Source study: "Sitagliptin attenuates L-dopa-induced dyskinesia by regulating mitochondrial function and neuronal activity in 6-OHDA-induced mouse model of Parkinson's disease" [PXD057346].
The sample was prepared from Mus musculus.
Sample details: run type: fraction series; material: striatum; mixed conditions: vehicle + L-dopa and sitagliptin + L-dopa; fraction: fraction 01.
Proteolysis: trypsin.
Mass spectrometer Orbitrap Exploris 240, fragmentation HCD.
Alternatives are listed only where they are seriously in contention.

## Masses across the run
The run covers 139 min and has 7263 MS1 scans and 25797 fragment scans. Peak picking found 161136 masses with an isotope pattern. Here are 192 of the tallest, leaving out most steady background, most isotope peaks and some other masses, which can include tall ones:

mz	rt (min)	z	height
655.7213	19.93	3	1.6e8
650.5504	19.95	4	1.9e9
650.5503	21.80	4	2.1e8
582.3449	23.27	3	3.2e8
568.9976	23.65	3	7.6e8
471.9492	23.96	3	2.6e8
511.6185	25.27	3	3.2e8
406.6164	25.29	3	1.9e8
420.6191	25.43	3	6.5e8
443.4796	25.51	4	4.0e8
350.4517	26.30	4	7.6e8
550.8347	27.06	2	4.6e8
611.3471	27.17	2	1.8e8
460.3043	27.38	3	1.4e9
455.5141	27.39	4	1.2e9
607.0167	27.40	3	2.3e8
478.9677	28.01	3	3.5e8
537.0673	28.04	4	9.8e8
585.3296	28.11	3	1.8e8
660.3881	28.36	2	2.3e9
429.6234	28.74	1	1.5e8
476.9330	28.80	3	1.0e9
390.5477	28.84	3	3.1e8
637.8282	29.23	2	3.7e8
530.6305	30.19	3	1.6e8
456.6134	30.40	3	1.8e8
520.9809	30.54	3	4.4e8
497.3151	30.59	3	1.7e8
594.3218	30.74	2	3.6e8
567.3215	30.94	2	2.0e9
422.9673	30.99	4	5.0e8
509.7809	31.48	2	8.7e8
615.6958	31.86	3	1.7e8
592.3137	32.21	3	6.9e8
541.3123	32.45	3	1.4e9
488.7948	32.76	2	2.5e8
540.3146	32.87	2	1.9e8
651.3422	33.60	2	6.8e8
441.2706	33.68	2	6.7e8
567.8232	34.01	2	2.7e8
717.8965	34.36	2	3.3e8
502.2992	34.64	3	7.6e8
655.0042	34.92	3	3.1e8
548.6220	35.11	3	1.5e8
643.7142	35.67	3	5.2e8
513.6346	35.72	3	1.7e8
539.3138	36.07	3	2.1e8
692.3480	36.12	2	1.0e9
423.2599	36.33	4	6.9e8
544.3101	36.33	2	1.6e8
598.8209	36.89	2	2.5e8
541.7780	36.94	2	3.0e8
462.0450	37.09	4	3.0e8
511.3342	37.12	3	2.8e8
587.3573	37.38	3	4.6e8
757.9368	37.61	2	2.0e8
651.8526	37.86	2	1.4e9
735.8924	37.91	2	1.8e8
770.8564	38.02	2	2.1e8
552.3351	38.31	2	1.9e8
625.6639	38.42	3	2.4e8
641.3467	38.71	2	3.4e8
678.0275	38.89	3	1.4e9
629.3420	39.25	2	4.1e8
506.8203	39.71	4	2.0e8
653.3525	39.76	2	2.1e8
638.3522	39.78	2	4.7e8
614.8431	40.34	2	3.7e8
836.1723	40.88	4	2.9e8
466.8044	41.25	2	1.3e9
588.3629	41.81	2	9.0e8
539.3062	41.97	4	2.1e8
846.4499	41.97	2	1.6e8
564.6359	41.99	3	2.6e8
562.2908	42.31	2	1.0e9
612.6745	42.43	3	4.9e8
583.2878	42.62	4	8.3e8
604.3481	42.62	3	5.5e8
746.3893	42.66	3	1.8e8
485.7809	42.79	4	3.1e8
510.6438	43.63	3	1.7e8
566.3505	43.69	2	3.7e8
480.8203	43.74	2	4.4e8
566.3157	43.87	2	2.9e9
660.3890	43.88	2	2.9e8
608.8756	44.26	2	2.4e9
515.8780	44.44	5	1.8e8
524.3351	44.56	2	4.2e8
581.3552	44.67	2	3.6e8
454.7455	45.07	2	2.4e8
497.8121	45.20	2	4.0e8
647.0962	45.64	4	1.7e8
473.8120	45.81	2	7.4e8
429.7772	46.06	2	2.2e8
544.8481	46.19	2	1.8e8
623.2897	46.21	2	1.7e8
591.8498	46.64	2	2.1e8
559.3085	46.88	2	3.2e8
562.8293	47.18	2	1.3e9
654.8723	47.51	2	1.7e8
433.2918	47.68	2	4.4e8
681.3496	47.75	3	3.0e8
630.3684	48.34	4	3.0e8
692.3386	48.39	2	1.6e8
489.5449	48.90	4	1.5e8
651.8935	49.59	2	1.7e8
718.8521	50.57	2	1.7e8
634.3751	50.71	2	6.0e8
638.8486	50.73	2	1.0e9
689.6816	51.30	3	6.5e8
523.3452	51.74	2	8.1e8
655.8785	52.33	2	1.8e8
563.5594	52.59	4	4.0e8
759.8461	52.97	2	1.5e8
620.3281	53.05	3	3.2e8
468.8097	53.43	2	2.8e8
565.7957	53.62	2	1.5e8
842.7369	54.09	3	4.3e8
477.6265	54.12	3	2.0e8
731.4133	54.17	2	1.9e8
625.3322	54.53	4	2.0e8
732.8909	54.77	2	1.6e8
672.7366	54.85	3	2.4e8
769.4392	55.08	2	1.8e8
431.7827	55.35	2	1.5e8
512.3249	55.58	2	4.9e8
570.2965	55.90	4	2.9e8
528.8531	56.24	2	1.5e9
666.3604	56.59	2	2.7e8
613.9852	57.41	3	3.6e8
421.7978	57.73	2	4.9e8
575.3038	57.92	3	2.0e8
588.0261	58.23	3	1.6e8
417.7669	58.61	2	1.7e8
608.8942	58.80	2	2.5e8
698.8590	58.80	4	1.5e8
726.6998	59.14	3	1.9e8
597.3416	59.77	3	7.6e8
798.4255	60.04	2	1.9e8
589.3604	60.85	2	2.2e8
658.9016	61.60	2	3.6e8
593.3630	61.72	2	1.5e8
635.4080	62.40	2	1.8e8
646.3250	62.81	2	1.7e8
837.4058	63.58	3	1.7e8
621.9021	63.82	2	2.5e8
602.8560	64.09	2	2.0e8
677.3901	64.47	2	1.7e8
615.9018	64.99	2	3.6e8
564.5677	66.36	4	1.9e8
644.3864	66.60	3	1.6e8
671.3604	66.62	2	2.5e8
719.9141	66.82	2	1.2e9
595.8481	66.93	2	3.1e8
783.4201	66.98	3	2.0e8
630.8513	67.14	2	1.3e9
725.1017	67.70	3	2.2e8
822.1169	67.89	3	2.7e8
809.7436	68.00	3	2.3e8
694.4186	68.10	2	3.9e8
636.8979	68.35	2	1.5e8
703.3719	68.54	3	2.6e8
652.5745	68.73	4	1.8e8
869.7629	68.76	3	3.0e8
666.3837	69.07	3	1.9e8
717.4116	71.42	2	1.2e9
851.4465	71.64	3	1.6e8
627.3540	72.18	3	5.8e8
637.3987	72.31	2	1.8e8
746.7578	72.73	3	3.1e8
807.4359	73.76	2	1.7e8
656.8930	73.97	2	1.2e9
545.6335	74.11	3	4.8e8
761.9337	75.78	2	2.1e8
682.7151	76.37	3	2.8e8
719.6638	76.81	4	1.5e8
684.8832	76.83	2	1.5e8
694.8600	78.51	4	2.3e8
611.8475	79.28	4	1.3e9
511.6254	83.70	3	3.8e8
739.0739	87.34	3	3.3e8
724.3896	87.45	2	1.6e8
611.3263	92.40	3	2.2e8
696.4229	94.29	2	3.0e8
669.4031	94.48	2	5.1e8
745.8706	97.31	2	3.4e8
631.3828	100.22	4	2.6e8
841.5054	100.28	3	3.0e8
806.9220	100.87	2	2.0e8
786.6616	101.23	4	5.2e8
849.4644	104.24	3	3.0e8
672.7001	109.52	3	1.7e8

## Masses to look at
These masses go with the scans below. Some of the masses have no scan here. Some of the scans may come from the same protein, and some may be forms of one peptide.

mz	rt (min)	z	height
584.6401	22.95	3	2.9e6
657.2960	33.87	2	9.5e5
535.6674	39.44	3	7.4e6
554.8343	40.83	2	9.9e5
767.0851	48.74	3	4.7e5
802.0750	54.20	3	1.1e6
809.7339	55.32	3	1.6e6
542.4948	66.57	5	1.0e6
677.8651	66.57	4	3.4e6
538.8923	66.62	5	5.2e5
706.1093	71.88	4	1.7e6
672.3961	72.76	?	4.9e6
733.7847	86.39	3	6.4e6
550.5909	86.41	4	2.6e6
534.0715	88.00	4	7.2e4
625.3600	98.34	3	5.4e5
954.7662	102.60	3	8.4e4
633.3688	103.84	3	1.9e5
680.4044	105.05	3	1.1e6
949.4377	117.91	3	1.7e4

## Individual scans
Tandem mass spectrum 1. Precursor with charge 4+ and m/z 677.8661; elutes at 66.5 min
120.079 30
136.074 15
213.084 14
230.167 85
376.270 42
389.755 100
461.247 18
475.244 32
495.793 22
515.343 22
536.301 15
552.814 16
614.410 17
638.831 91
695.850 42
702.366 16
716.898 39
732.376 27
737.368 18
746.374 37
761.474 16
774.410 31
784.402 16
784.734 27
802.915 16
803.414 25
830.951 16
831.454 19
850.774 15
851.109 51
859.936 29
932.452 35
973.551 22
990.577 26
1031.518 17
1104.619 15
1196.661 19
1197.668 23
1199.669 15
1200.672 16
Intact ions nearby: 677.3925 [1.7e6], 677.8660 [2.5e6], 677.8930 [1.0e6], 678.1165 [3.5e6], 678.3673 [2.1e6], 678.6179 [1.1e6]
Top candidate: [TMT6plex]-EFGRTEVIDNTLNPDFVRK[TMT6plex], confident, 99%
Source protein: Copine-5 (Cpne5, Q8JZW4) (or a close relative)
Peaks accounted for: immonium F = 120.08, internal-PD = 213.08, tag ion = 230.17, y1 = 376.27, y4^2 = 389.76, b6^2 = 475.24, y6^2 = 495.79, y2-17 = 515.34, y7^2 = 552.81, y3-17 = 614.41, b9^2 = 638.83, b10^2 = 695.85, b4-17 = 702.37, y10^2 = 716.90, b11-18^2 = 737.37, b11^2 = 746.37, y4-17 = 761.47, y11^2 = 774.41, b12^2 = 802.92, b5-17 = 803.41, y12^2 = 830.95, y12^2 M+1 = 831.45, b13^2 = 859.94, b6-17 = 932.45, y6-17 = 973.55, y6 = 990.58, b7-17 = 1031.52, y7 = 1104.62, y8-17 = 1200.67

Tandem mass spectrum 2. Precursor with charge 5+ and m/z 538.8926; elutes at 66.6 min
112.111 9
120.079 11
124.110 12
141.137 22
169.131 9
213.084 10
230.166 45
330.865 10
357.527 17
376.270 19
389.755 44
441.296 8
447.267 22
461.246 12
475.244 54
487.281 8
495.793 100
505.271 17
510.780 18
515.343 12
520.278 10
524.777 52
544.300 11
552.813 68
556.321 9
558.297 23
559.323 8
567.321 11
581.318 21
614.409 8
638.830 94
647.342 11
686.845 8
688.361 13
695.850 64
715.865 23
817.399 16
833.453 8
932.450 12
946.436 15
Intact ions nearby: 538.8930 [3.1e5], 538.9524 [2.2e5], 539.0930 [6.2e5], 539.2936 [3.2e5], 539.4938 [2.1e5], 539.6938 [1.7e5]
Compared with scan 1, this peptide measures about 18.01 Da lighter. The peaks in common include that scan's b6^2, b9^2, b10^2, y1, y4^2, y6^2 and y7^2.
Top candidate: [TMT6plex]-EFGRTEVIDNT[Dehydrated]LNPDFVRK[TMT6plex], fairly confident, 85%
Source protein: Copine-5 (Cpne5, Q8JZW4) (or a close relative)
Peaks accounted for: immonium F = 120.08, internal-PD = 213.08, tag ion = 230.17, y6^3 = 330.87, y1 = 376.27, y4^2 = 389.76, y5^2 = 447.27, b6^2 = 475.24, y6-17^2 = 487.28, y6^2 = 495.79, y2-17 = 515.34, b7^2 = 524.78, y7-17^2 = 544.30, y7^2 = 552.81, b8^2 = 581.32, y3-17 = 614.41, b9^2 = 638.83, b10-18^2 = 686.85, b10^2 = 695.85, b6-17 = 932.45

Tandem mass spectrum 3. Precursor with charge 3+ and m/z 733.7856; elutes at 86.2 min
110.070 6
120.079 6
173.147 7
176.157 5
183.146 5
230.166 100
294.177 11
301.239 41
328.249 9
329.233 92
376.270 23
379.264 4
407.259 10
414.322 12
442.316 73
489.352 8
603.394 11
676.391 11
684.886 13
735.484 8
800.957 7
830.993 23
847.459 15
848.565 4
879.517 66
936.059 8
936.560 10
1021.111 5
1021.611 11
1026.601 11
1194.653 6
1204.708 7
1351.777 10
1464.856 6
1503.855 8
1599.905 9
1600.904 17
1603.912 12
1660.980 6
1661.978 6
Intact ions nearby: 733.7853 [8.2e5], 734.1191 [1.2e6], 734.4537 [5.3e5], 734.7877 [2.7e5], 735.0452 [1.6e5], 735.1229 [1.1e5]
Top candidate: [TMT6plex]-VLPPVIFK[TMT6plex]DENLK[TMT6plex], confident, 99%
Source protein: Small ribosomal subunit protein mS22 (Mrps22, Q9CXW2)
Peaks accounted for: immonium F = 120.08, tag ion = 230.17, internal-PPV = 294.18, a1 = 301.24, b1 = 329.23, y1 = 376.27, internal-LPPV = 407.26, a2 = 414.32, b2 = 442.32, y2 = 489.35, y3 = 603.39, y7^2 = 676.39, b5 = 735.48, y10^2 = 830.99, y5 = 847.46, b6 = 848.57, y11^2 = 879.52, y12^2 = 936.06, y12^2 M+1 = 936.56, y6 = 1204.71, y7 = 1351.78, y8 = 1464.86, y10 = 1660.98, y10 M+1 = 1661.98

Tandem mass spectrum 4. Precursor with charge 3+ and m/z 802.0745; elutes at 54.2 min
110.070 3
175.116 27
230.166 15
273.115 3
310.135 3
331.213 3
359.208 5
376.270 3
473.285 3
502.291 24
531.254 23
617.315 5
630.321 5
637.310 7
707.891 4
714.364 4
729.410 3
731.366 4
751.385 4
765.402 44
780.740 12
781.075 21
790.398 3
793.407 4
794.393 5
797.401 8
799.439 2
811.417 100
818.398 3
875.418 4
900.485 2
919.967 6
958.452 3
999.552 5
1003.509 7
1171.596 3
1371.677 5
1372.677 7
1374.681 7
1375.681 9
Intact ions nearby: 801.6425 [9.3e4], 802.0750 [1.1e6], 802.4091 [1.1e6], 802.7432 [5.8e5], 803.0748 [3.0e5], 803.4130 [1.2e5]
Top candidate: [TMT6plex]-EGDVTSGM[Oxidation]VK[TMT6plex]DPPDVLDR, confident, 99%
Source protein: Zinc finger RNA-binding protein (Zfr, O88532)
Peaks accounted for: y1 = 175.12, tag ion = 230.17, y2-17 = 273.12, internal-DPP = 310.14, a1 = 331.21, b1 = 359.21, internal-K[TMT6plex]D = 473.29, y4 = 502.29, b3 = 531.25, y5 = 617.32, b4 = 630.32, internal-PPDVLD = 637.31, y6 = 714.36, b5 = 731.37, y11^2 = 765.40, precursor-64^3 = 780.74, precursor-64^3 M+1 = 781.08, a6 = 790.40, y7-18 = 793.41, y7-17 = 794.39, b11^2 = 797.40, y7 = 811.42, b6 = 818.40, b7 = 875.42, b8-64 = 958.45

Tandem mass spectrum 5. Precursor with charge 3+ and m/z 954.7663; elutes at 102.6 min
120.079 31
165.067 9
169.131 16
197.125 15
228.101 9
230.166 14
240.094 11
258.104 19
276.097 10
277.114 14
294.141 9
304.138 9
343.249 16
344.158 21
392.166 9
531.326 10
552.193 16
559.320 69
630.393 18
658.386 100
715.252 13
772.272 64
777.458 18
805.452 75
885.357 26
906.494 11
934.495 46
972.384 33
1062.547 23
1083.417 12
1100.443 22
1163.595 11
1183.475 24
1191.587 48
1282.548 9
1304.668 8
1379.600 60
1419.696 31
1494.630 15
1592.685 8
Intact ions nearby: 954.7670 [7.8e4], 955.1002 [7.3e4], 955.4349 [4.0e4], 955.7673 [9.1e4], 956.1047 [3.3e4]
Top candidate: [TMT6plex]-LSEVFEQEIDPVM[Oxidation]QSLGYC[Carbamidomethyl]C[Carbamidomethyl]GR, confident, 99%
Source protein: Histone acetyltransferase p300 (Ep300, B2RWS6)
Peaks accounted for: immonium F = 120.08, internal-PV-28 = 169.13, internal-PV = 197.13, tag ion = 230.17, internal-EQ-18 = 240.09, internal-EQ = 258.10, internal-M[Oxidation]Q = 276.10, internal-FE = 277.11, b1 = 343.25, internal-PVM[Oxidation] = 344.16, y3 = 392.17, a3 = 531.33, y4 = 552.19, b3 = 559.32, a4 = 630.39, b4 = 658.39, y5 = 715.25, y6 = 772.27, a5 = 777.46, b5 = 805.45, y7 = 885.36, a6 = 906.49, b6 = 934.50, y8 = 972.38, b7 = 1062.55, y9-17 = 1083.42, y9 = 1100.44, a8 = 1163.60, y10-64 = 1183.48, b8 = 1191.59, y11-64 = 1282.55, b9 = 1304.67, y12-64 = 1379.60, b10 = 1419.70, y13-64 = 1494.63

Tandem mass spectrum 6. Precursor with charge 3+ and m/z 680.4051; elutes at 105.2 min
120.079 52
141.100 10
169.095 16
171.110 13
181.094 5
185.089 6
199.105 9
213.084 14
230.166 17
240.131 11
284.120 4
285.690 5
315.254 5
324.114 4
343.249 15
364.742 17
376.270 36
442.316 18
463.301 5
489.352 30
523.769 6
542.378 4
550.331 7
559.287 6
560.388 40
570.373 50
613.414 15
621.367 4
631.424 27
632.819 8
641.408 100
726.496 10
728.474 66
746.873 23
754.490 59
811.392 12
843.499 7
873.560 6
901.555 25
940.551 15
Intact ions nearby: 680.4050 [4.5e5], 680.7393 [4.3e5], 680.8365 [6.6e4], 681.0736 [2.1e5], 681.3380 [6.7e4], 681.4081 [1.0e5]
Top candidate: [TMT6plex]-LVQAIFPTPDPAALK[TMT6plex], confident, 99%
Source protein: Histone acetyltransferase p300 (Ep300, B2RWS6) (or a close relative)
Peaks accounted for: immonium F = 120.08, internal-PA-28 = 141.10, internal-PA = 169.10, internal-PT-28 = 171.11, internal-PT-18 = 181.09, internal-PD-28 = 185.09, internal-PT = 199.11, internal-PD = 213.08, tag ion = 230.17, internal-PAA = 240.13, internal-DPA = 284.12, a1 = 315.25, b1 = 343.25, y5^2 = 364.74, y1 = 376.27, b2 = 442.32, y2 = 489.35, a3 = 542.38, y3 = 560.39, b3 = 570.37, y4-18 = 613.41, y4 = 631.42, b4 = 641.41, a5 = 726.50, y5 = 728.47, b5 = 754.49, y6 = 843.50, a6 = 873.56, b6 = 901.56, y7 = 940.55

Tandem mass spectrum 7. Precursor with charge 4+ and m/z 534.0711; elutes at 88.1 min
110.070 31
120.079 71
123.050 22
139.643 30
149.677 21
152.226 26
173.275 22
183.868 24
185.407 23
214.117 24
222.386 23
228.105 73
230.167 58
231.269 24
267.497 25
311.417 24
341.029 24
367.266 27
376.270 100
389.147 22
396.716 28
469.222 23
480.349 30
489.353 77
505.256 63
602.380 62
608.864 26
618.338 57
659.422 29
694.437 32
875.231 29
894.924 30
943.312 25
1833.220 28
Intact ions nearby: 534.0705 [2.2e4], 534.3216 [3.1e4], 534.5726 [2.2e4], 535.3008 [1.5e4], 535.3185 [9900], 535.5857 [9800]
Top candidate: [TMT6plex]-M[Oxidation]AGLQALEDIIK[TMT6plex]K[TMT6plex], confident, 99%
Source protein: HEAT repeat-containing protein 5B (Heatr5b, Q8C547)
Peaks accounted for: tag ion = 230.17, y2^2 = 367.27, y1 = 376.27, y4^2 = 480.35, b3 = 505.26, y6^2 = 602.38, b4 = 618.34, y8^2 = 694.44

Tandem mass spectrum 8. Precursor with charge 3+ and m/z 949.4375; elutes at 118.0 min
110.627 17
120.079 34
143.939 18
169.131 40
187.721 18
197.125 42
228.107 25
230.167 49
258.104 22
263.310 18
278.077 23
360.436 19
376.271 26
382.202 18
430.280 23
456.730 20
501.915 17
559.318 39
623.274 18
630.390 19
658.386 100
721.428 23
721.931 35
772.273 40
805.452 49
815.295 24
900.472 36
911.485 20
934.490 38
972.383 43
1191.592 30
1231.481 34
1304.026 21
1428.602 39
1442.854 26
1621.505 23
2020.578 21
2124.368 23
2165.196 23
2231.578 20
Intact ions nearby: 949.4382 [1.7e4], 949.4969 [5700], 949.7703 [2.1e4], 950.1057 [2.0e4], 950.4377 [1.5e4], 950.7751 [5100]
Against scan 5, the neutral mass is about 15.99 Da lighter. The peaks in common include scan 5's b3, b4, b5, b6, b8, y6 and y8.
Top candidate: [TMT6plex]-LSEVFEQEIDPVMQSLGYC[Carbamidomethyl]C[Carbamidomethyl]GR, fairly confident, 90%
Source protein: Histone acetyltransferase p300 (Ep300, B2RWS6)
Peaks accounted for: immonium F = 120.08, tag ion = 230.17, b2 = 430.28, b3 = 559.32, a4 = 630.39, b4 = 658.39, y6 = 772.27, b5 = 805.45, b6 = 934.49, y8 = 972.38, b8 = 1191.59, y10 = 1231.48

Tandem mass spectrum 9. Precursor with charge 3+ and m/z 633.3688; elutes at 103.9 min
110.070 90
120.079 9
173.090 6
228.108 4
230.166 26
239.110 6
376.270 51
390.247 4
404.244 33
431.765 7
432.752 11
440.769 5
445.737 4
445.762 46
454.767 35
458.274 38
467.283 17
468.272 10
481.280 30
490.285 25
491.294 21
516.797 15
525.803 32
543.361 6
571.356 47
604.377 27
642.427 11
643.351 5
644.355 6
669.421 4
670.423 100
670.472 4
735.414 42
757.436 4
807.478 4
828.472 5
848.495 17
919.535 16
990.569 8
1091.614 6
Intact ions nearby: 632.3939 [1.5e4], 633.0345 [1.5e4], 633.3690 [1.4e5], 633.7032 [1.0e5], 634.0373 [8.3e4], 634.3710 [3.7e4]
Top candidate: [TMT6plex]-LDLVHTAALMLDK[TMT6plex], confident, 99%
Source protein: U5 small nuclear ribonucleoprotein 200 kDa helicase (Snrnp200, Q6P4T2)
Peaks accounted for: immonium H = 110.07, internal-TA = 173.09, tag ion = 230.17, internal-HT = 239.11, y1 = 376.27, b5^2 = 404.24, b6-18^2 = 445.76, b6^2 = 454.77, b2 = 458.27, b7-18^2 = 481.28, b7^2 = 490.29, y2 = 491.29, b8-18^2 = 516.80, b8^2 = 525.80, a3 = 543.36, b3 = 571.36, y3 = 604.38, a4 = 642.43, b4 = 670.42, y4 = 735.41, b5 = 807.48, y5 = 848.50, y6 = 919.54, y7 = 990.57, y8 = 1091.61

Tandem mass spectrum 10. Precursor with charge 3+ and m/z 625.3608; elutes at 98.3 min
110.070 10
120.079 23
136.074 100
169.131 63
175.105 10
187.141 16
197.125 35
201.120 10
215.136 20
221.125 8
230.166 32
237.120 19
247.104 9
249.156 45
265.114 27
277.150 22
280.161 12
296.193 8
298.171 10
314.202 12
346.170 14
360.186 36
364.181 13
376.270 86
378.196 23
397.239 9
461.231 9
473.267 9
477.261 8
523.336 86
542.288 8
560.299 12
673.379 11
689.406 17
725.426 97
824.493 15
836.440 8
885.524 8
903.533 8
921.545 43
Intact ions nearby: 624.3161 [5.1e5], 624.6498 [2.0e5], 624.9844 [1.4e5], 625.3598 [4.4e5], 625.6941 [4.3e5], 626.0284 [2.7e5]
Top candidate: LYTLVTYVPVTTFK[TMT6plex], confident, 99%
Source protein: Large ribosomal subunit protein eL31 (Rpl31, P62900)
Peaks accounted for: immonium F = 120.08, immonium Y = 136.07, internal-VP-28 = 169.13, internal-TL-28 = 187.14, internal-VP = 197.13, internal-VT = 201.12, internal-TL = 215.14, tag ion = 230.17, internal-YT-28 = 237.12, internal-YT-18 = 247.10, a2 = 249.16, internal-YT = 265.11, b2 = 277.15, internal-PVT-18 = 280.16, internal-VPV = 296.19, internal-PVT = 298.17, internal-TLV = 314.20, internal-VTY-18 = 346.17, b3-18 = 360.19, internal-VTY = 364.18, y1 = 376.27, b3 = 378.20, internal-VPVT = 397.24, internal-TYVP = 461.23, b4-18 = 473.27, internal-YTLV = 477.26, y2 = 523.34, b6-18 = 673.38, y4 = 725.43, y5 = 824.49, b7-18 = 836.44, y6-18 = 903.53, y6 = 921.55

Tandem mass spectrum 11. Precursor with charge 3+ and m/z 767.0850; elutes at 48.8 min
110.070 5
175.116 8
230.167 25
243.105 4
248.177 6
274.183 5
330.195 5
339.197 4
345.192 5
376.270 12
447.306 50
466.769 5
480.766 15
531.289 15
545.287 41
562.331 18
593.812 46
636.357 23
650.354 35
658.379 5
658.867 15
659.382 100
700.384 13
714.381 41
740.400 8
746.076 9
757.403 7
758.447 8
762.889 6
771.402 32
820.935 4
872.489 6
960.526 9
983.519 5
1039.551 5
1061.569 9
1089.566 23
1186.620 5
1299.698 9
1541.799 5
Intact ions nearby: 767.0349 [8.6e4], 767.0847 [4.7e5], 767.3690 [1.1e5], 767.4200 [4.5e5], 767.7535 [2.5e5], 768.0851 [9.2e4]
Top candidate: [TMT6plex]-DK[TMT6plex]EEEPLQNVPDAK[TMT6plex], confident, 99%
Source protein: Phosphatidylinositol 4-phosphate 5-kinase type-1 beta (Pip5k1b, P70181)
Peaks accounted for: tag ion = 230.17, internal-QN = 243.11, y4^2 = 330.20, internal-PLQ = 339.20, b1 = 345.19, y1 = 376.27, y2 = 447.31, b4^2 = 480.77, b5^2 = 545.29, y3 = 562.33, b6^2 = 593.81, b7^2 = 650.35, y4 = 659.38, b8^2 = 714.38, y5 = 758.45, b9-17^2 = 762.89, b9^2 = 771.40, b10^2 = 820.94, y6 = 872.49, b4 = 960.53, y7-17 = 983.52, a5 = 1061.57, b5 = 1089.57, b6 = 1186.62, b7 = 1299.70, b9 = 1541.80

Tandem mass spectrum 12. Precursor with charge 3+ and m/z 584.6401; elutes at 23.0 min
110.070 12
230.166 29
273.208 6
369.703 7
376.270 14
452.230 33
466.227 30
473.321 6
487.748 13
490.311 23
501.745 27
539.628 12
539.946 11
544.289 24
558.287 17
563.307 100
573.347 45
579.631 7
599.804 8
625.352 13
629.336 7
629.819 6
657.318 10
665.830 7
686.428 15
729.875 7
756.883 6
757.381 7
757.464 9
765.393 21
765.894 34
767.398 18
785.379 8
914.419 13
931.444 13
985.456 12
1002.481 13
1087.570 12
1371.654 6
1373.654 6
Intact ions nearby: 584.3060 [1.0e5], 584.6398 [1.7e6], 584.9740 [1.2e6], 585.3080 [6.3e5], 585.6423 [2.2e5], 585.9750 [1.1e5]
Top candidate: [TMT6plex]-ARQGC[Carbamidomethyl]EALM[Oxidation]NK[TMT6plex], confident, 99%
Source protein: Frizzled-7 (Fzd7, Q61090) (or a close relative)
Peaks accounted for: tag ion = 230.17, a1 = 273.21, y1 = 376.27, b6^2 = 466.23, y2 = 490.31, b7^2 = 501.75, b8^2 = 558.29, precursor-64^3 = 563.31, y3-64 = 573.35, b4-17 = 625.35, y4-64 = 686.43, y5-64 = 757.46, b5-17 = 785.38, b6-17 = 914.42, b6 = 931.44, b7-17 = 985.46, b7 = 1002.48

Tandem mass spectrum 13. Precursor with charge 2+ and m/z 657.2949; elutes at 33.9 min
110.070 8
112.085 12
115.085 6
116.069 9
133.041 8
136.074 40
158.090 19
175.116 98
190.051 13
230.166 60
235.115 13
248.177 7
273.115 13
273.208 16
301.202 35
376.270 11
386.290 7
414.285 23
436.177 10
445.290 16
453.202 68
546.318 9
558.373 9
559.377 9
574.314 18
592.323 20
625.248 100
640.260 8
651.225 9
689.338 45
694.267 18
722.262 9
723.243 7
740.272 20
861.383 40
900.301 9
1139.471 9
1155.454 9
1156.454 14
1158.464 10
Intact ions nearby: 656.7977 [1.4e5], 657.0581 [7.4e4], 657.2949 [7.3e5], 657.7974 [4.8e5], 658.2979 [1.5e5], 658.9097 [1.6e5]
Top candidate: [TMT6plex]-ALC[Carbamidomethyl]N[Deamidated]GDYDR, confident, 99%
Source protein: Copine-5 (Cpne5, Q8JZW4) (or a close relative)
Peaks accounted for: immonium R-17 = 112.09, immonium C(cam) = 133.04, immonium Y = 136.07, y1-17 = 158.09, y1 = 175.12, tag ion = 230.17, y2-17 = 273.12, a1 = 273.21, b1 = 301.20, a2 = 386.29, b2 = 414.29, y3-17 = 436.18, y3 = 453.20, a3 = 546.32, b3 = 574.31, y5 = 625.25, b4 = 689.34, y6-18 = 722.26, y6-17 = 723.24, y6 = 740.27, b6 = 861.38, y7 = 900.30, b8 = 1139.47

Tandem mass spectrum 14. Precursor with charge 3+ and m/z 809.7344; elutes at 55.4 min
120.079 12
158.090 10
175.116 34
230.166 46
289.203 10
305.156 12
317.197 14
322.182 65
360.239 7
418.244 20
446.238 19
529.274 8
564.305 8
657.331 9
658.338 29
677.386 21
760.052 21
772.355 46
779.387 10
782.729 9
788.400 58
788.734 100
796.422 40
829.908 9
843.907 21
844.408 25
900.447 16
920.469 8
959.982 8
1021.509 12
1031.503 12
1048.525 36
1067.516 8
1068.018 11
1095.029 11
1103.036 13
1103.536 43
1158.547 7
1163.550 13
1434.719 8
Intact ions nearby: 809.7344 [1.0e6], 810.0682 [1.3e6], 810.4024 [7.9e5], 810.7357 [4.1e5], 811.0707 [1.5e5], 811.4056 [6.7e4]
Top candidate: [TMT6plex]-SEM[Oxidation]QDAK[TMT6plex]DQNELLEFR, confident, 99%
Source protein: Janus kinase and microtubule-interacting protein 1 (Jakmip1, Q8BVL9)
Peaks accounted for: immonium F = 120.08, y1-17 = 158.09, y1 = 175.12, tag ion = 230.17, a1 = 289.20, y2-17 = 305.16, b1 = 317.20, y2 = 322.18, a2 = 418.24, b2 = 446.24, b3-64 = 529.27, y4 = 564.31, b4-64 = 657.33, y5 = 677.39, b5-64 = 772.36, precursor-64^3 = 788.40, precursor-64^3 M+1 = 788.73, y11^2 = 796.42, y7 = 920.47, y8-17 = 1031.50, y8 = 1048.53, y9 = 1163.55

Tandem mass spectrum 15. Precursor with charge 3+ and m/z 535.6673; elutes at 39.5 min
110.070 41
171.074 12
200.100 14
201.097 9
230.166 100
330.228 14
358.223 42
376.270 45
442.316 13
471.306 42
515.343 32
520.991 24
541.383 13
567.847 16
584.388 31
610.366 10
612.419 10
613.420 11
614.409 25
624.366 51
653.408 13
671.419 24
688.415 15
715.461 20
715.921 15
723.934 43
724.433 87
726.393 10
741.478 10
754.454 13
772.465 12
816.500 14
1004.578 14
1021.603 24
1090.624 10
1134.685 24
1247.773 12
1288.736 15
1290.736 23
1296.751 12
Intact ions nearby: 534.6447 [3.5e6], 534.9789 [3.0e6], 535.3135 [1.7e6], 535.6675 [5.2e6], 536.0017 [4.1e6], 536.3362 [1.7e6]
Top candidate: [TMT6plex]-QILSTTTVRK[TMT6plex], confident, 99%
Source protein: Vesicular glutamate transporter 2 (Slc17a6, Q8BLE7)
Peaks accounted for: tag ion = 230.17, a1 = 330.23, b1 = 358.22, y1 = 376.27, b2 = 471.31, y2-17 = 515.34, y8^2 = 567.85, b3 = 584.39, y3-17 = 614.41, b4-18 = 653.41, b4 = 671.42, y4-17 = 715.46, b5-18 = 754.45, b5 = 772.47, y5-17 = 816.50, y7-17 = 1004.58, y7 = 1021.60, y8 = 1134.69, y9 = 1247.77

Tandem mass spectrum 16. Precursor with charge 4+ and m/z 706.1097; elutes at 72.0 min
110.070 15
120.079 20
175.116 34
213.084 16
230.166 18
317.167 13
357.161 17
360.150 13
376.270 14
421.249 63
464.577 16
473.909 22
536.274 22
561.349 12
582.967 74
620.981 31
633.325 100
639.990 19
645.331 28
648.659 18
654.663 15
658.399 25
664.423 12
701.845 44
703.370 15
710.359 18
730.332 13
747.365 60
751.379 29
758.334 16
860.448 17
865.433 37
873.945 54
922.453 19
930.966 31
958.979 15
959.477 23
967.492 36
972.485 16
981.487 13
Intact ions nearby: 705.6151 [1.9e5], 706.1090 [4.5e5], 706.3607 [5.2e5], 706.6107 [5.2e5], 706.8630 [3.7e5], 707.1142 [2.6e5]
Top candidate: [TMT6plex]-QWREFGRTEVIDNTLNPDFVR, fairly confident, 90%
Source protein: Copine-5 (Cpne5, Q8JZW4)
Peaks accounted for: immonium F = 120.08, y1 = 175.12, internal-PD = 213.08, tag ion = 230.17, y5^2 = 317.17, internal-PDF = 360.15, y3 = 421.25, b9^3 = 473.91, y4 = 536.27, b12^3 = 582.97, b13^3 = 620.98, y5 = 633.33, b14^3 = 654.66, b9-17^2 = 701.85, b9^2 = 710.36, y6 = 747.37, b10-17^2 = 751.38, y7 = 860.45, b12-17^2 = 865.43, b12^2 = 873.95, b13-17^2 = 922.45, b13^2 = 930.97, b5-17 = 959.48, b14-18^2 = 972.49, b14^2 = 981.49

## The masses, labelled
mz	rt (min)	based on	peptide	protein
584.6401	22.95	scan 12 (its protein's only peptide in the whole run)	[TMT6plex]-ARQGC[Carbamidomethyl]EALM[Oxidation]NK[TMT6plex]	Fzd7 (or a close relative) (rests on one peptide)
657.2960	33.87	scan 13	[TMT6plex]-ALC[Carbamidomethyl]N[Deamidated]GDYDR	Cpne5 (or a close relative)
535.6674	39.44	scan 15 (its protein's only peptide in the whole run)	[TMT6plex]-QILSTTTVRK[TMT6plex]	Slc17a6 (rests on one peptide)
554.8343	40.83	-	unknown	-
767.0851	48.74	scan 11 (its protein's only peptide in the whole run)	[TMT6plex]-DK[TMT6plex]EEEPLQNVPDAK[TMT6plex]	Pip5k1b (rests on one peptide)
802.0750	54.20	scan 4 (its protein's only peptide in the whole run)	[TMT6plex]-EGDVTSGM[Oxidation]VK[TMT6plex]DPPDVLDR	Zfr (rests on one peptide)
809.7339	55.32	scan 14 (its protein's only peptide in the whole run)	[TMT6plex]-SEM[Oxidation]QDAK[TMT6plex]DQNELLEFR	Jakmip1 (rests on one peptide)
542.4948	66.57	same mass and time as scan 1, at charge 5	[TMT6plex]-EFGRTEVIDNTLNPDFVRK[TMT6plex]	Cpne5 (or a close relative)
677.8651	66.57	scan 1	[TMT6plex]-EFGRTEVIDNTLNPDFVRK[TMT6plex]	Cpne5 (or a close relative)
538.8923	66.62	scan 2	[TMT6plex]-EFGRTEVIDNT[Dehydrated]LNPDFVRK[TMT6plex]	Cpne5 (or a close relative)
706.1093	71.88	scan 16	[TMT6plex]-QWREFGRTEVIDNTLNPDFVR	Cpne5
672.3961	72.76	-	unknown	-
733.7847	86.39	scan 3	[TMT6plex]-VLPPVIFK[TMT6plex]DENLK[TMT6plex]	Mrps22
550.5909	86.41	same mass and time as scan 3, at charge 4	[TMT6plex]-VLPPVIFK[TMT6plex]DENLK[TMT6plex]	Mrps22
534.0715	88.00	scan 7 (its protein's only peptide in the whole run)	[TMT6plex]-M[Oxidation]AGLQALEDIIK[TMT6plex]K[TMT6plex]	Heatr5b (rests on one peptide)
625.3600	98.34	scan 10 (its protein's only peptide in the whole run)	LYTLVTYVPVTTFK[TMT6plex]	Rpl31 (rests on one peptide)
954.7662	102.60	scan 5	[TMT6plex]-LSEVFEQEIDPVM[Oxidation]QSLGYC[Carbamidomethyl]C[Carbamidomethyl]GR	Ep300
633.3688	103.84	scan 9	[TMT6plex]-LDLVHTAALMLDK[TMT6plex]	Snrnp200
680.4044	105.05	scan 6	[TMT6plex]-LVQAIFPTPDPAALK[TMT6plex]	Ep300 (or a close relative)
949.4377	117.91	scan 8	[TMT6plex]-LSEVFEQEIDPVMQSLGYC[Carbamidomethyl]C[Carbamidomethyl]GR	Ep300

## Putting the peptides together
- Scans 1, 2, 13 and 16: 3 peptides of Copine-5 (Cpne5, Q8JZW4). These scans cover residues 58-79 and 238-246 of its 593 residues. 2 of the peptides could also come from a close relative.
- Scans 5, 6 and 8: 2 peptides of Histone acetyltransferase p300 (Ep300, B2RWS6). These scans cover residues 588-602 and 1144-1165 of its 2412 residues. 1 of the peptides could also come from a close relative.